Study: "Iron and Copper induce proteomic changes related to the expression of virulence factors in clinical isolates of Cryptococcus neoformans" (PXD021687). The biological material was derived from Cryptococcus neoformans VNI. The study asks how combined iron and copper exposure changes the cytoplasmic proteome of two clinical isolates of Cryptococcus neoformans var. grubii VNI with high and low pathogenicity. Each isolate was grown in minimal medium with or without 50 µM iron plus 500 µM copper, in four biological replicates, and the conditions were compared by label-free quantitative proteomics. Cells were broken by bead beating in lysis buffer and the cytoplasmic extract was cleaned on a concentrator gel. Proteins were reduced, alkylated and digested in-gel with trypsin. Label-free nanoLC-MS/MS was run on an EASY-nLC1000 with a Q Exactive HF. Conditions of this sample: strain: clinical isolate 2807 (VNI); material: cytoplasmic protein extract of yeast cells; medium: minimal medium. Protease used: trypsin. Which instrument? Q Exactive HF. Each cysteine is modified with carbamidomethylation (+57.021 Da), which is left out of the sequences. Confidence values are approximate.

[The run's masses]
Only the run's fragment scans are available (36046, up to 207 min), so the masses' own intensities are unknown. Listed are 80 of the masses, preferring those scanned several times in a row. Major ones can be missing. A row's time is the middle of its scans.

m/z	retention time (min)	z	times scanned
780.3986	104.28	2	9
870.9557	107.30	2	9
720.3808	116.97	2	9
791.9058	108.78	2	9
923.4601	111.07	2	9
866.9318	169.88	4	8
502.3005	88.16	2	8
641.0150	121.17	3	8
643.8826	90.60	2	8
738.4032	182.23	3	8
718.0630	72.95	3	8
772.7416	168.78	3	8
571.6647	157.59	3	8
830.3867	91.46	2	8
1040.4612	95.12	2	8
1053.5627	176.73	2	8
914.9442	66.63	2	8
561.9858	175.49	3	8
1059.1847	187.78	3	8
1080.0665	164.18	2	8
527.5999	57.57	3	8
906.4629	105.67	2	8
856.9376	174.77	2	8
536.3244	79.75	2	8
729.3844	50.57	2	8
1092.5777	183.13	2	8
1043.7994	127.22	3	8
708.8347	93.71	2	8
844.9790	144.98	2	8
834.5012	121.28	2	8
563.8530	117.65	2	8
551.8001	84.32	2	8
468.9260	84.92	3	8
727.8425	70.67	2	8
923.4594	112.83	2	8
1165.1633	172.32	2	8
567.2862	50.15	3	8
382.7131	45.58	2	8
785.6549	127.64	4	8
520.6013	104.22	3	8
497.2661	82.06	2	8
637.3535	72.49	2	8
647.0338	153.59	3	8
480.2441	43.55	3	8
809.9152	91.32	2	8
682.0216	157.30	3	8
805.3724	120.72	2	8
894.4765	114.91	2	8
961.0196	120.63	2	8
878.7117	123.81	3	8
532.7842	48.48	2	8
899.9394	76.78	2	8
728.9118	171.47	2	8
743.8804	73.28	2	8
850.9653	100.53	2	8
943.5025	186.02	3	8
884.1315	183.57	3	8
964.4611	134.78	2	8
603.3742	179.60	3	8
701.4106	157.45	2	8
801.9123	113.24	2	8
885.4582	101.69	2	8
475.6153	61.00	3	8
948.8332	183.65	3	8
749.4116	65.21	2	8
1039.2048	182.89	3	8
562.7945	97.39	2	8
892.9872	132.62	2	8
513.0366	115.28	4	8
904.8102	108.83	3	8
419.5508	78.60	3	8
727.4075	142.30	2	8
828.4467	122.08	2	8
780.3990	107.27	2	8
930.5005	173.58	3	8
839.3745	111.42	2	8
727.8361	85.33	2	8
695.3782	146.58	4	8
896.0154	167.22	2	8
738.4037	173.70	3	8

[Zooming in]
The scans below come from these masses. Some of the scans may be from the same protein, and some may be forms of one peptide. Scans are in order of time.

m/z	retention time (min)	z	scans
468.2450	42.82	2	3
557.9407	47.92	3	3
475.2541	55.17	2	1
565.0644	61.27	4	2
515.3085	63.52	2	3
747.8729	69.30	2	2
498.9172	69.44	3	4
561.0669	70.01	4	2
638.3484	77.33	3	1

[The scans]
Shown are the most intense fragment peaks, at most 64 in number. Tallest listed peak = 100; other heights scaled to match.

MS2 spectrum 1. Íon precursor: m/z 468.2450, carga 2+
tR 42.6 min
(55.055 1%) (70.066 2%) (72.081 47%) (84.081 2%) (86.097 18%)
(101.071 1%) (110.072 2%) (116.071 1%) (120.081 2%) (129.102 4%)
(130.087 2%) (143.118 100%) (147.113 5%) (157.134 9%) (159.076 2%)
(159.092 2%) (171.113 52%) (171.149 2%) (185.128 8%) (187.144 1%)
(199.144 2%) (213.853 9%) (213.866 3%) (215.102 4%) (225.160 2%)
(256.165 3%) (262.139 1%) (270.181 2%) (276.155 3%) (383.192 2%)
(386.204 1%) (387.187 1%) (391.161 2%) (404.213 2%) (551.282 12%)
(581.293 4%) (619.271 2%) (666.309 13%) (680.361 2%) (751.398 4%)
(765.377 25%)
Ranked matches:
1. AVVDFQEK (prob. 99%)
Protein: 5-methyltetrahydropteroyltriglutamate--homocysteine S-methyltransferase (CNAG_01890, J9VXF1)
Labelled peaks:
mz,ion
143.118,a_2
171.113,b_2
72.081,immonium V
765.377,y_6
666.309,y_5
551.282,y_4
147.113,y_1
129.102,y_1-H2O
215.102,internal VD
276.155,y_2
270.181,b_3
383.192,y_6 2+
120.081,immonium F
84.081,immonium K-NH3
171.149,internal VV-CO
404.213,y_3
130.087,y_1-NH3
391.161,internal DFQ
199.144,internal VV
101.071,immonium Q
386.204,y_3-H2O
387.187,y_3-NH3

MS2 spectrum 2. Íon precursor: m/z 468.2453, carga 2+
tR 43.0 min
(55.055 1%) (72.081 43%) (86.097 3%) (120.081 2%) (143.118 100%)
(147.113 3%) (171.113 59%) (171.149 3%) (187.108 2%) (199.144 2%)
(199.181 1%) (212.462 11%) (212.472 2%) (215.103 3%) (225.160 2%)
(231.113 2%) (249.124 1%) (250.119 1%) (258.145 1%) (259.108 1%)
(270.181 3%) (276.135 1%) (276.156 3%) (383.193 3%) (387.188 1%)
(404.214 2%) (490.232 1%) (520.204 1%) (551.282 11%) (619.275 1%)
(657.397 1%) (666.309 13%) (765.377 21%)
The same precursor as scan 1 and at about the same time. Recurring here: that scan's b_3, y_1, y_2, y_3, y_4, y_5, y_6 and y_6 2+.
Ranked matches:
1. AVVDFQEK (prob. 99%)
Protein: 5-methyltetrahydropteroyltriglutamate--homocysteine S-methyltransferase (CNAG_01890, J9VXF1)
Labelled peaks:
mz,ion
143.118,a_2
171.113,b_2
72.081,immonium V
765.377,y_6
666.309,y_5
551.282,y_4
215.103,internal VD
383.193,y_6 2+
171.149,internal VV-CO
276.156,y_2
147.113,y_1
270.181,b_3
404.214,y_3
120.081,immonium F
199.144,internal VV
187.108,internal VD-CO
387.188,y_3-NH3
276.135,internal FQ
258.145,y_2-H2O
520.204,internal DFQE
490.232,internal VDFQ

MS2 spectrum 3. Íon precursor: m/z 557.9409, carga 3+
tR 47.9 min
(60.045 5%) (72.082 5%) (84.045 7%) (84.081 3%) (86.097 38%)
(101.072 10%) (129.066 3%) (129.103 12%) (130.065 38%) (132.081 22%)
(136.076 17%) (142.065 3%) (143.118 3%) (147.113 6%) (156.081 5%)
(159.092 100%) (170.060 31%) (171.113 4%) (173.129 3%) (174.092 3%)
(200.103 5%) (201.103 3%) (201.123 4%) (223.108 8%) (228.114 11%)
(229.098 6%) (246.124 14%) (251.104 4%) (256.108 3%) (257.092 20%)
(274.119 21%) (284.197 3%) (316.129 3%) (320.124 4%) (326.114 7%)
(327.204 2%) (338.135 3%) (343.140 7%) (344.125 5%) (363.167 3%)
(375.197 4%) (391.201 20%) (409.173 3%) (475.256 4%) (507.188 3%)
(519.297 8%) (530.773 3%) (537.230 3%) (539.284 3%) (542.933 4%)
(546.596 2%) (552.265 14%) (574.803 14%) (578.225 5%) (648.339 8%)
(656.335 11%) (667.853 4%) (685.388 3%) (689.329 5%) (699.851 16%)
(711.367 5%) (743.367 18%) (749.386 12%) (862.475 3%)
Ranked matches:
1. WSSYAQSLTEKPM(ox)K (prob. 99%)
Protein: 5-methyltetrahydropteroyltriglutamate--homocysteine S-methyltransferase (CNAG_01890, J9VXF1)
Labelled peaks:
mz,ion
159.092,immonium W
86.097,immonium L/I
274.119,b_2
391.201,y_3
743.367,y_13 2+
136.076,immonium Y
699.851,y_12 2+
552.265,precursor-NH3 3+
574.803,y_10 2+
246.124,a_2
749.386,y_6
129.103,y_1-H2O
656.335,y_11 2+
101.072,immonium Q
519.297,y_4
223.108,internal SY-CO
648.339,y_5
343.140,b_3-H2O
84.045,immonium E-H2O
147.113,y_1
200.103,internal AQ
60.045,immonium S
711.367,y_13-CH4SO 2+
375.197,y_6 2+
667.853,y_12-CH4SO 2+
475.256,y_8 2+
251.104,internal SY
201.123,internal SL
320.124,internal SSY-H2O
409.173,internal SSYA
363.167,internal YAQ
84.081,immonium K-NH3
530.773,y_9-NH3 2+
539.284,y_9 2+
338.135,internal SSY
173.129,internal SL-CO
256.108,b_2-H2O
685.388,y_6-CH4SO
862.475,y_7
327.204,y_3-CH4SO

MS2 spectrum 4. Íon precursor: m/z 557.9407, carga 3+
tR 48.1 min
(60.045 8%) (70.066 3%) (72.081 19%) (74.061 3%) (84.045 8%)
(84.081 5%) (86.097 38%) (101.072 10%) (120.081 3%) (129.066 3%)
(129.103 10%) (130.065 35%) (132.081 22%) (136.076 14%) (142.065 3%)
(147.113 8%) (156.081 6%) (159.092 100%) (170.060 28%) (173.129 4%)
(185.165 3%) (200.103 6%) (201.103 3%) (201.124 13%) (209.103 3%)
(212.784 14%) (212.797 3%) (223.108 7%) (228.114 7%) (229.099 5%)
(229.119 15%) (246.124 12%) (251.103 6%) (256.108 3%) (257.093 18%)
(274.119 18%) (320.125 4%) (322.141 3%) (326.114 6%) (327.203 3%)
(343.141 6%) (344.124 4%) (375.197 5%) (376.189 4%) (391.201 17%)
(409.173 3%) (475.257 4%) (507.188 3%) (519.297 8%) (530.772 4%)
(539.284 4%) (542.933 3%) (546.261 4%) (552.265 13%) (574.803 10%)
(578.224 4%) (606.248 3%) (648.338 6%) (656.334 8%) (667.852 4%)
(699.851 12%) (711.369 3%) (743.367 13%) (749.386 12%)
Same precursor as scan 3 and at about the same time. Recurring here: that scan's y_6, y_6 2+, y_8 2+, y_9 2+, y_10 2+, y_11 2+, y_12 2+ and y_13 2+.
Ranked matches:
1. WSSYAQSLTEKPM(ox)K (prob. 99%)
Protein: 5-methyltetrahydropteroyltriglutamate--homocysteine S-methyltransferase (CNAG_01890, J9VXF1)
Labelled peaks:
mz,ion
159.092,immonium W
86.097,immonium L/I
274.119,b_2
391.201,y_3
136.076,immonium Y
201.124,internal SL
743.367,y_13 2+
552.265,precursor-NH3 3+
699.851,y_12 2+
246.124,a_2
749.386,y_6
574.803,y_10 2+
101.072,immonium Q
129.103,y_1-H2O
519.297,y_4
84.045,immonium E-H2O
60.045,immonium S
656.334,y_11 2+
147.113,y_1
223.108,internal SY-CO
200.103,internal AQ
343.141,b_3-H2O
648.338,y_5
251.103,internal SY
375.197,y_6 2+
84.081,immonium K-NH3
539.284,y_9 2+
173.129,internal SL-CO
475.257,y_8 2+
530.772,y_9-NH3 2+
667.852,y_12-CH4SO 2+
409.173,internal SSYA
711.369,y_13-CH4SO 2+
70.066,immonium P
256.108,b_2-H2O
327.203,y_3-CH4SO
322.141,internal SYA
74.061,y_1 2+

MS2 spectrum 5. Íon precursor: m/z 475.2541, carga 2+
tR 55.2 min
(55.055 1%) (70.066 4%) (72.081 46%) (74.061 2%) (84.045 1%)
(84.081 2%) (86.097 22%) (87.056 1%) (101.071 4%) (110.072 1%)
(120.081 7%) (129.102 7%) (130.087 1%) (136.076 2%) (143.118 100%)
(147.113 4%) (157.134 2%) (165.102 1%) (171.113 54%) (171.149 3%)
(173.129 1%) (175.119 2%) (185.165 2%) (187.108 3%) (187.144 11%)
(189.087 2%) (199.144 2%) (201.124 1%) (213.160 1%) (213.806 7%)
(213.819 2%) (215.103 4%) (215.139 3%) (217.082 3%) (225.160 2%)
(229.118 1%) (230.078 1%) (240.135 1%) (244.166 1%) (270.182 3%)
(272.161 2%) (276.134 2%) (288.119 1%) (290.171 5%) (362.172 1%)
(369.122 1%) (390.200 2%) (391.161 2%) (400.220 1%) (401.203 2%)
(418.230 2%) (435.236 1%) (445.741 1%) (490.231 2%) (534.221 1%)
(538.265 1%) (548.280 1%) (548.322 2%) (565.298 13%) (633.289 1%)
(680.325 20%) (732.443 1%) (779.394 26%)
Against scan 2, this peptide measures about 14.02 Da heavier. The peaks in common include that scan's b_2, b_3 and y_1. Shifted by that mass: scan 2's y_2 to 290.171, y_3 to 418.230, y_4 to 565.298, y_5 to 680.325, y_6 to 779.394.
Ranked matches:
1. AVVDFQE(me)K (prob. 90%)
Protein: 5-methyltetrahydropteroyltriglutamate--homocysteine S-methyltransferase (CNAG_01890, J9VXF1)
Labelled peaks:
mz,ion
143.118,a_2
171.113,b_2
72.081,immonium V
779.394,y_6
680.325,y_5
565.298,y_4
120.081,immonium F
129.102,y_1-H2O
290.171,y_2
215.103,internal VD
101.071,immonium Q
147.113,y_1
171.149,internal VV-CO
270.182,b_3
187.108,internal VD-CO
390.200,y_6 2+
391.161,internal DFQ
199.144,internal VV
272.161,y_2-H2O
401.203,y_3-NH3
276.134,internal FQ
490.231,internal VDFQ
84.081,immonium K-NH3
418.230,y_3
84.045,immonium Q-NH3
130.087,y_1-NH3
362.172,internal VDF
400.220,y_3-H2O
534.221,internal DFQE(me)

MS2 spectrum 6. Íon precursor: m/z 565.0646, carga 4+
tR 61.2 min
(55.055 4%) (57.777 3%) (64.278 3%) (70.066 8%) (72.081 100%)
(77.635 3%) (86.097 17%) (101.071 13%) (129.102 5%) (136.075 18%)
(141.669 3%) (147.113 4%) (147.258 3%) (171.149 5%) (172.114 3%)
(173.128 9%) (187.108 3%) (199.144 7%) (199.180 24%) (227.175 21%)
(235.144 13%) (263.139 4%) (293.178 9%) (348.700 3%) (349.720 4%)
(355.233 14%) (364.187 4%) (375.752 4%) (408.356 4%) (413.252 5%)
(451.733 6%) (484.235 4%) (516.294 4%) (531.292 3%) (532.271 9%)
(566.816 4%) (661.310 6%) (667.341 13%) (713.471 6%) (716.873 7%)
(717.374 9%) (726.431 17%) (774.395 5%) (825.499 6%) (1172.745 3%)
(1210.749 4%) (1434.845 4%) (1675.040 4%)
Ranked matches:
1. YVRPPIVVSDVSRPTPM(ox)TVK (prob. 90%)
Protein: 5-methyltetrahydropteroyltriglutamate--homocysteine S-methyltransferase (CNAG_01890, J9VXF1)
Labelled peaks:
mz,ion
72.081,immonium V
136.075,immonium Y
726.431,b_6
86.097,immonium L/I
235.144,a_2
667.341,y_12 2+
717.374,y_13 2+ isotope
70.066,immonium P
716.873,y_13 2+
199.144,internal VV
825.499,b_7
171.149,internal VV-CO
129.102,y_1-H2O
413.252,b_7 2+
263.139,b_2
516.294,b_4
147.113,y_1
187.108,internal VS

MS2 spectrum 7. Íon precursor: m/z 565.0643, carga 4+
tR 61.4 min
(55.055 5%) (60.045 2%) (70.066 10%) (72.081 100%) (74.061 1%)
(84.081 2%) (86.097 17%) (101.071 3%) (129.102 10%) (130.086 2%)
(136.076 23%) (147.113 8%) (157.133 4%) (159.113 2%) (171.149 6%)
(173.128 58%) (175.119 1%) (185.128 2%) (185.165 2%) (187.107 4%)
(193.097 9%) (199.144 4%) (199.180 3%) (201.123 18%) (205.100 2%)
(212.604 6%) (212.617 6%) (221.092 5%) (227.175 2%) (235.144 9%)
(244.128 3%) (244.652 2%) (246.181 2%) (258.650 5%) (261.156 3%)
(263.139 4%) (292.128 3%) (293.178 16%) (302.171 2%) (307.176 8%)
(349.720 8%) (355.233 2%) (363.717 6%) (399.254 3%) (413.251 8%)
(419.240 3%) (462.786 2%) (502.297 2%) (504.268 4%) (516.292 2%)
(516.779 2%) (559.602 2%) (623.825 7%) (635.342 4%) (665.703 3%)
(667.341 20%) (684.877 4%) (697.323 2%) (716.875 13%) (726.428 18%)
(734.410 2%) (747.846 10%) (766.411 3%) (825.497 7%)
Same precursor as scan 6 and at about the same time. Shared peaks include that scan's b_2, b_4, b_6, b_7, b_7 2+, y_1, y_12 2+ and y_13 2+.
Ranked matches:
1. YVRPPIVVSDVSRPTPM(ox)TVK (prob. 99%)
Protein: 5-methyltetrahydropteroyltriglutamate--homocysteine S-methyltransferase (CNAG_01890, J9VXF1)
Labelled peaks:
mz,ion
72.081,immonium V
173.128,internal TV-CO
136.076,immonium Y
667.341,y_12 2+
201.123,internal TV
726.428,b_6
86.097,immonium L/I
716.875,y_13 2+
129.102,y_1-H2O
70.066,immonium P
235.144,a_2
147.113,y_1
413.251,b_7 2+
307.176,b_5 2+
623.825,y_11 2+
825.497,b_7
171.149,internal VV-CO
363.717,b_6 2+
258.650,b_4 2+
199.144,internal VV
187.107,internal VS
635.342,y_12-CH4SO 2+
263.139,b_2
684.877,y_13-CH4SO 2+
766.411,y_14 2+
665.703,y_18 3+
419.240,b_3
60.045,immonium S
462.786,b_8 2+
130.086,y_1-NH3
84.081,immonium K-NH3
159.113,internal VS-CO
516.292,b_4
516.779,y_9 2+
246.181,y_2
734.410,y_14-CH4SO 2+
74.061,y_1 2+

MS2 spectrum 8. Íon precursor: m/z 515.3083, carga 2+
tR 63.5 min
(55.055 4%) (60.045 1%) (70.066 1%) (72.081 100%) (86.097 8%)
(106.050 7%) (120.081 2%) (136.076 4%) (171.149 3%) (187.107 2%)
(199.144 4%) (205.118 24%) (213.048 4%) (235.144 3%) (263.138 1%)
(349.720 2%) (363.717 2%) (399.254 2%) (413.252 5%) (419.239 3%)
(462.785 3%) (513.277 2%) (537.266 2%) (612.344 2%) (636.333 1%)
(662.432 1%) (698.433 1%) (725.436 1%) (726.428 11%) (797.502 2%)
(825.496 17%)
Compared with scan 7, this peptide measures about 1227.63 Da lighter. The peaks in common include that scan's b_2, b_3, b_6, b_6 2+, b_7, b_7 2+ and b_8 2+.
Ranked matches:
1. YVRPPIVVS (prob. 98%)
Protein: 5-methyltetrahydropteroyltriglutamate--homocysteine S-methyltransferase (CNAG_01890, J9VXF1)
Labelled peaks:
mz,ion
72.081,immonium V
205.118,y_2
825.496,b_7
726.428,b_6
86.097,immonium L/I
106.050,y_1
413.252,b_7 2+
199.144,internal VV
136.076,immonium Y
419.239,b_3
462.785,b_8 2+
235.144,a_2
171.149,internal VV-CO
187.107,y_2-H2O
399.254,y_4-H2O
797.502,a_7
363.717,b_6 2+
60.045,immonium S
70.066,immonium P
263.138,b_2
698.433,a_6

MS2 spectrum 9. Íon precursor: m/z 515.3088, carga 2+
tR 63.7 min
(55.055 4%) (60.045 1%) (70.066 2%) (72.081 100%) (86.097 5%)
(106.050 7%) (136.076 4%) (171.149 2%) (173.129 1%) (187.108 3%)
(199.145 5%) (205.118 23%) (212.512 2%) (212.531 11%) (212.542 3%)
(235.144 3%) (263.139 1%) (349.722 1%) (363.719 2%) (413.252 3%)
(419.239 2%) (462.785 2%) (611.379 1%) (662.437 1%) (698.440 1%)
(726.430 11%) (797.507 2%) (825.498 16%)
Same precursor as scan 8 and at about the same time. The peaks in common include that scan's b_3, b_6, b_6 2+, b_7, b_7 2+, b_8 2+, y_1 and y_2.
Ranked matches:
1. YVRPPIVVS (prob. 98%)
Protein: 5-methyltetrahydropteroyltriglutamate--homocysteine S-methyltransferase (CNAG_01890, J9VXF1)
Labelled peaks:
mz,ion
72.081,immonium V
205.118,y_2
825.498,b_7
726.430,b_6
106.050,y_1
199.145,internal VV
86.097,immonium L/I
136.076,immonium Y
187.108,y_2-H2O
413.252,b_7 2+
235.144,a_2
171.149,internal VV-CO
462.785,b_8 2+
419.239,b_3
797.507,a_7
363.719,b_6 2+
70.066,immonium P
60.045,immonium S
698.440,a_6
263.139,b_2
611.379,y_6

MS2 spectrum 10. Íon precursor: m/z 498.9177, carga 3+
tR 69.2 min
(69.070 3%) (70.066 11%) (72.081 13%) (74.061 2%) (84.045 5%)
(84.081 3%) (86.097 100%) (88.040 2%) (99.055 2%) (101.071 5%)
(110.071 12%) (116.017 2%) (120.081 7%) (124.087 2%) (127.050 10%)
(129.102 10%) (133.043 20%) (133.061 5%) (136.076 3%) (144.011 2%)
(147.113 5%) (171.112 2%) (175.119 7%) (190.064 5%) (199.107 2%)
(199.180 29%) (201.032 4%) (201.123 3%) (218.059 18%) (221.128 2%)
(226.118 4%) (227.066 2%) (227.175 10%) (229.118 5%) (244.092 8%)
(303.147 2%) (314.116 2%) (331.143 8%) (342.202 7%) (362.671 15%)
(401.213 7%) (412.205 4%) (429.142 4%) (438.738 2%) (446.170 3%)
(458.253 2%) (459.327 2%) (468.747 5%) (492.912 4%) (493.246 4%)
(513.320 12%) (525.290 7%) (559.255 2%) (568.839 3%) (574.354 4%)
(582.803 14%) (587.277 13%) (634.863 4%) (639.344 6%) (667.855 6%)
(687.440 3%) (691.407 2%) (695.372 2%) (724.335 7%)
Ranked matches:
1. CGLDLLVHGEPER (prob. 99%)
Protein: 5-methyltetrahydropteroyltriglutamate--homocysteine S-methyltransferase (CNAG_01890, J9VXF1)
Labelled peaks:
mz,ion
86.097,immonium L/I
133.043,a_1
218.059,b_2
362.671,y_6 2+
582.803,y_10 2+
587.277,y_5
72.081,immonium V
110.071,immonium H
70.066,immonium P
331.143,b_3
525.290,y_9 2+
724.335,y_6
175.119,y_1
401.213,y_3
667.855,y_12 2+
639.344,y_11 2+
190.064,a_2
229.118,internal LD
468.747,y_8 2+
84.045,immonium E-H2O
412.205,y_7 2+
493.246,precursor-NH3 3+
492.912,precursor-H2O 3+
201.123,internal LD-CO
446.170,b_4
303.147,a_3
88.040,immonium D
559.255,b_5
171.112,internal GL
Probable co-eluting peptide: IIDQPQIIDIAKK (3+), giving y_1 147.113, b_2 227.175, b_3 342.202, y_4 459.327, y_5 574.354, y_6 687.440, b_6 695.372

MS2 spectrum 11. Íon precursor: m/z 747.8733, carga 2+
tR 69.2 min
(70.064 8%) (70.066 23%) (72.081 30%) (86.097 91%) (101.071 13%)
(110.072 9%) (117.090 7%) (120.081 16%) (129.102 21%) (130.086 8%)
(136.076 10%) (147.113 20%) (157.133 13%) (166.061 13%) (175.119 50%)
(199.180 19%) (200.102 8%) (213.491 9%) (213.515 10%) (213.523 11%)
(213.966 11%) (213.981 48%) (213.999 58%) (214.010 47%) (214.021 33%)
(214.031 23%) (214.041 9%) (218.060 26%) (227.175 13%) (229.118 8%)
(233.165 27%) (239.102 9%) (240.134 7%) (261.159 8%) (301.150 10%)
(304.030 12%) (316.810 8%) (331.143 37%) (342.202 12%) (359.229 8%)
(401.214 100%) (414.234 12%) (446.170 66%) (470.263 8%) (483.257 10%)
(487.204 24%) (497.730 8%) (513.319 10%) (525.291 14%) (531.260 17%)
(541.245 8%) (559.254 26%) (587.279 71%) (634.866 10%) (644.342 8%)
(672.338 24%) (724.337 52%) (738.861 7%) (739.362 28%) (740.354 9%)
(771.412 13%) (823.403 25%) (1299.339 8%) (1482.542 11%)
Same neutral mass as scan 10, at another charge and at about the same time. Shared peaks include that scan's b_3, b_4, b_5, y_1, y_3, y_5, y_6 and y_9 2+.
Ranked matches:
1. CGLDLLVHGEPER (prob. 99%)
Protein: 5-methyltetrahydropteroyltriglutamate--homocysteine S-methyltransferase (CNAG_01890, J9VXF1)
Labelled peaks:
mz,ion
401.214,y_3
86.097,immonium L/I
587.279,y_5
446.170,b_4
724.337,y_6
175.119,y_1
331.143,b_3
72.081,immonium V
739.362,precursor-NH3 2+
559.254,b_5
218.060,b_2
823.403,y_7
672.338,b_6
70.066,immonium P
199.180,internal LL-CO
531.260,a_5
525.291,y_9 2+
227.175,internal LL
771.412,b_7
342.202,internal LDL
110.072,immonium H
229.118,internal LD
644.342,a_6
541.245,b_5-H2O
738.861,precursor-H2O 2+

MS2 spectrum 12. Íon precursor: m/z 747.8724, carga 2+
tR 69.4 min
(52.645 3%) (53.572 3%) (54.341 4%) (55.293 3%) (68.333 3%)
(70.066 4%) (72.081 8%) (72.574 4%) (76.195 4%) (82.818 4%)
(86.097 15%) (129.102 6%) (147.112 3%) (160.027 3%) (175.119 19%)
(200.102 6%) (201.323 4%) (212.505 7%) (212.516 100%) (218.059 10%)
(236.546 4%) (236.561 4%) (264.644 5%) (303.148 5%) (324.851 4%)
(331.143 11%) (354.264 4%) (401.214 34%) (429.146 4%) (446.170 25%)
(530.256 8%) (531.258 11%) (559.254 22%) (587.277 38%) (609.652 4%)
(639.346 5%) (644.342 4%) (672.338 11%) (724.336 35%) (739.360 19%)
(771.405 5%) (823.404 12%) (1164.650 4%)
Same neutral mass as scan 10, at another charge and at about the same time. Recurring here: scan 10's b_3, b_4, b_5, y_1, y_3, y_5, y_6 and y_11 2+.
Ranked matches:
1. CGLDLLVHGEPER (prob. 99%)
Protein: 5-methyltetrahydropteroyltriglutamate--homocysteine S-methyltransferase (CNAG_01890, J9VXF1)
Labelled peaks:
mz,ion
587.277,y_5
724.336,y_6
401.214,y_3
446.170,b_4
559.254,b_5
739.360,precursor-NH3 2+
175.119,y_1
86.097,immonium L/I
823.404,y_7
331.143,b_3
531.258,a_5
672.338,b_6
218.059,b_2
530.256,y_4
72.081,immonium V
771.405,b_7
303.148,a_3
639.346,y_11 2+
70.066,immonium P
644.342,a_6

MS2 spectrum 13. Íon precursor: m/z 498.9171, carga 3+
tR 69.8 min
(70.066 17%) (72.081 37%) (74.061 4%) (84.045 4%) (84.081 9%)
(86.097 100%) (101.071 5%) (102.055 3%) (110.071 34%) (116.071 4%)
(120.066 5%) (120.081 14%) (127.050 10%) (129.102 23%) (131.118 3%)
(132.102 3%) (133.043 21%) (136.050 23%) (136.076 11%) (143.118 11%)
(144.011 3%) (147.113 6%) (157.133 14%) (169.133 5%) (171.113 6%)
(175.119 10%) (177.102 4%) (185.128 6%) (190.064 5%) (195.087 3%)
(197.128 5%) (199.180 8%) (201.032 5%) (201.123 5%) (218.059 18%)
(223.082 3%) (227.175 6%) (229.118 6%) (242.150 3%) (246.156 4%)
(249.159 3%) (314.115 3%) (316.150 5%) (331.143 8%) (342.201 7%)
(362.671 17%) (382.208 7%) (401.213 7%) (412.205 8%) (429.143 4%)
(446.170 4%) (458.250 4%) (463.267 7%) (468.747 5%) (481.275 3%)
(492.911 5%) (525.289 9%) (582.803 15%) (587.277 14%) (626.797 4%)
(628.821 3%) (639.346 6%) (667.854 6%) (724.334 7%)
The same neutral mass as scan 12, in a different charge state and at about the same time. The peaks in common include that scan's b_2, b_3, b_4, y_1, y_3, y_5, y_6 and y_11 2+.
Ranked matches:
1. CGLDLLVHGEPER (prob. 99%)
Protein: 5-methyltetrahydropteroyltriglutamate--homocysteine S-methyltransferase (CNAG_01890, J9VXF1)
Labelled peaks:
mz,ion
86.097,immonium L/I
72.081,immonium V
110.071,immonium H
133.043,a_1
218.059,b_2
362.671,y_6 2+
70.066,immonium P
582.803,y_10 2+
587.277,y_5
143.118,internal GL-CO
175.119,y_1
525.289,y_9 2+
199.180,internal LL-CO
331.143,b_3
412.205,y_7 2+
724.334,y_6
342.201,internal LDL
401.213,y_3
639.346,y_11 2+
171.113,internal GL
667.854,y_12 2+
229.118,internal LD
227.175,internal LL
468.747,y_8 2+
190.064,a_2
201.123,internal LD-CO
492.911,precursor-H2O 3+
84.045,immonium E-H2O
446.170,b_4
102.055,immonium E
195.087,internal HG

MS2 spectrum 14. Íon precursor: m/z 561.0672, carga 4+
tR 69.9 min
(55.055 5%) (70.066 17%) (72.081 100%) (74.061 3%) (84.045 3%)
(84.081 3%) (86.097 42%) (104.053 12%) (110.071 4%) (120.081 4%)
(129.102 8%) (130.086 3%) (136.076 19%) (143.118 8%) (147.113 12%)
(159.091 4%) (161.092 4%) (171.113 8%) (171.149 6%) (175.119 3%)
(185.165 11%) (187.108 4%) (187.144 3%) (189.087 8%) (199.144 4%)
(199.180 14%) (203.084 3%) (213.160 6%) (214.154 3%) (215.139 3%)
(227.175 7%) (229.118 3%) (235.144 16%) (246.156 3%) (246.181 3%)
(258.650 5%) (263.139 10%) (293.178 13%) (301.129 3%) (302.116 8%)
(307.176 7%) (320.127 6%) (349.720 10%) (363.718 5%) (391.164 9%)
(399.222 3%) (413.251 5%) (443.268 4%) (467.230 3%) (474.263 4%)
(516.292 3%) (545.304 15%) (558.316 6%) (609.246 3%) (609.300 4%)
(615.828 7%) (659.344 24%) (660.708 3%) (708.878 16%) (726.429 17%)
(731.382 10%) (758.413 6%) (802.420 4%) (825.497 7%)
Against scan 7, the neutral mass is about 15.99 Da lighter. The peaks in common include that scan's b_5 2+, b_6, b_6 2+, b_7, b_7 2+, y_1, y_1 2+ and y_2. Shifted by that mass, divided by the ion's charge: that scan's y_11 2+ to 615.828, y_12 2+ to 659.344, y_13 2+ to 708.878, y_14 2+ to 758.413.
Ranked matches:
1. YVRPPIVVSDVSRPTPMTVK (prob. 99%)
Protein: 5-methyltetrahydropteroyltriglutamate--homocysteine S-methyltransferase (CNAG_01890, J9VXF1)
Labelled peaks:
mz,ion
72.081,immonium V
86.097,immonium L/I
659.344,y_12 2+
136.076,immonium Y
70.066,immonium P
726.429,b_6
708.878,y_13 2+
235.144,a_2
104.053,immonium M
147.113,y_1
185.165,internal IV-CO
263.139,b_2
129.102,y_1-H2O
615.828,y_11 2+
307.176,b_5 2+
825.497,b_7
171.149,internal VV-CO
213.160,internal IV
558.316,y_10 2+
758.413,y_14 2+
413.251,b_7 2+
363.718,b_6 2+
258.650,b_4 2+
199.144,internal VV
187.108,internal VS
246.181,y_2
74.061,y_1 2+
516.292,b_4
84.081,immonium K-NH3
130.086,y_1-NH3

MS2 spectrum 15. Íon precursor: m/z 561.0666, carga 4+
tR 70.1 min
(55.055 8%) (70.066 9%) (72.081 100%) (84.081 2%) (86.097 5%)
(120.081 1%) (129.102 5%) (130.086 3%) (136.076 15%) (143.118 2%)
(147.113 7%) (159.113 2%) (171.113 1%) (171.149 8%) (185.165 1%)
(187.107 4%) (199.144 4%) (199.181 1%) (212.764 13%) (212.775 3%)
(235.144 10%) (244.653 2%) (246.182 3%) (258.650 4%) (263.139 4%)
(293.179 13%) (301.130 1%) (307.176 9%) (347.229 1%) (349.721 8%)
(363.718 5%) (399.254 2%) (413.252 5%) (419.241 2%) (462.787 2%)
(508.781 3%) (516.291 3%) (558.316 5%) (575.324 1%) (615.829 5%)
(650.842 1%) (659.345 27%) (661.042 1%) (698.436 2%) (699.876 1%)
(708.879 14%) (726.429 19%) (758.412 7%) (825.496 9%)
Same precursor as scan 14 and at about the same time. The peaks in common include that scan's b_7 2+, y_1, y_2, y_10 2+, y_11 2+, y_12 2+, y_13 2+ and y_14 2+.
Ranked matches:
1. YVRPPIVVSDVSRPTPMTVK (prob. 99%)
Protein: 5-methyltetrahydropteroyltriglutamate--homocysteine S-methyltransferase (CNAG_01890, J9VXF1)
Labelled peaks:
mz,ion
72.081,immonium V
659.345,y_12 2+
726.429,b_6
136.076,immonium Y
708.879,y_13 2+
235.144,a_2
70.066,immonium P
825.496,b_7
307.176,b_5 2+
171.149,internal VV-CO
147.113,y_1
758.412,y_14 2+
615.829,y_11 2+
129.102,y_1-H2O
86.097,immonium L/I
558.316,y_10 2+
363.718,b_6 2+
413.252,b_7 2+
263.139,b_2
258.650,b_4 2+
199.144,internal VV
187.107,internal VS
508.781,y_9 2+
516.291,b_4
130.086,y_1-NH3
246.182,y_2
419.241,b_3
698.436,a_6
159.113,internal VS-CO
84.081,immonium K-NH3
462.787,b_8 2+
347.229,y_3
575.324,y_5
699.876,y_13-H2O 2+

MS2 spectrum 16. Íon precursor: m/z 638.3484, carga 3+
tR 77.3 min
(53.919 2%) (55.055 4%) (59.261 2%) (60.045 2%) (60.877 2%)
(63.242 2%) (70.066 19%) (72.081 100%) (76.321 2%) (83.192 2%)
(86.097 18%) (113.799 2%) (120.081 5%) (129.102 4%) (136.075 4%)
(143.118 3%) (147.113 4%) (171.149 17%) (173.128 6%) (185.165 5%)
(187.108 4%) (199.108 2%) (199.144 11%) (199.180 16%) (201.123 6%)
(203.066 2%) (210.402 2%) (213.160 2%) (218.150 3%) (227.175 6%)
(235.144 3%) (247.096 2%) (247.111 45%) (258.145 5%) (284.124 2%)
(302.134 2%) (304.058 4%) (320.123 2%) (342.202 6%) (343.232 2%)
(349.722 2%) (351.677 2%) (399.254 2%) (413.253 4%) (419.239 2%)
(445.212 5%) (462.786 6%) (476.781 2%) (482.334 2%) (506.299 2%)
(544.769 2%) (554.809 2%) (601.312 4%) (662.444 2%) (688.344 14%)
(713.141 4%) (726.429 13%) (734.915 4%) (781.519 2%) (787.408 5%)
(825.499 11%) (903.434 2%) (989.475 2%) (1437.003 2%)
Relative to scan 15, the neutral mass is about 328.21 Da lighter. Shared peaks include that scan's b_3, b_6, b_7, b_7 2+ and b_8 2+. Moved by the same mass, divided by the ion's charge: that scan's y_5 to 247.111 (y_2 here), y_13 2+ to 544.769 (y_10 2+ here).
Ranked matches:
1. YVRPPIVVSDVSRPTPM (prob. 99%)
Protein: 5-methyltetrahydropteroyltriglutamate--homocysteine S-methyltransferase (CNAG_01890, J9VXF1)
Labelled peaks:
mz,ion
72.081,immonium V
247.111,y_2
70.066,immonium P
86.097,immonium L/I
171.149,internal VV-CO
688.344,y_6
726.429,b_6
199.144,internal VV
825.499,b_7
462.786,b_8 2+
185.165,internal IV-CO
787.408,y_7
445.212,y_4
187.108,internal VS
136.075,immonium Y
413.253,b_7 2+
734.915,b_13 2+
601.312,y_5
235.144,a_2
213.160,internal IV
554.809,b_10-H2O 2+
284.124,internal VSD-H2O
60.045,immonium S
302.134,internal VSD
203.066,internal SD
419.239,b_3
989.475,y_9
506.299,b_9 2+
544.769,y_10 2+
199.108,internal PT

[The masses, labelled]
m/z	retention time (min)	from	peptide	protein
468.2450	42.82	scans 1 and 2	AVVDFQEK	5-methyltetrahydropteroyltriglutamate--homocysteine S-methyltransferase (J9VXF1)
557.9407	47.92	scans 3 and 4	WSSYAQSLTEKPM(ox)K	5-methyltetrahydropteroyltriglutamate--homocysteine S-methyltransferase (J9VXF1)
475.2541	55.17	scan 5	AVVDFQE(me)K	5-methyltetrahydropteroyltriglutamate--homocysteine S-methyltransferase (J9VXF1)
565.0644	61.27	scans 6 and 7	YVRPPIVVSDVSRPTPM(ox)TVK	5-methyltetrahydropteroyltriglutamate--homocysteine S-methyltransferase (J9VXF1)
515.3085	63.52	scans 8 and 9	YVRPPIVVS	5-methyltetrahydropteroyltriglutamate--homocysteine S-methyltransferase (J9VXF1)
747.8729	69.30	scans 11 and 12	CGLDLLVHGEPER	5-methyltetrahydropteroyltriglutamate--homocysteine S-methyltransferase (J9VXF1)
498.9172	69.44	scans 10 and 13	CGLDLLVHGEPER	5-methyltetrahydropteroyltriglutamate--homocysteine S-methyltransferase (J9VXF1)
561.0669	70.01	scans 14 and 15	YVRPPIVVSDVSRPTPMTVK	5-methyltetrahydropteroyltriglutamate--homocysteine S-methyltransferase (J9VXF1)
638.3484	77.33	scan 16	YVRPPIVVSDVSRPTPM	5-methyltetrahydropteroyltriglutamate--homocysteine S-methyltransferase (J9VXF1)

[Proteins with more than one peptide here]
- Scans 1, 2, 3, 4, 5, 6, 7, 8, 9, 10, 11, 12, 13, 14, 15 and 16: 6 peptides of 5-methyltetrahydropteroyltriglutamate--homocysteine S-methyltransferase (CNAG_01890, J9VXF1). These scans cover residues 475-495 and 524-557 of its 763 residues.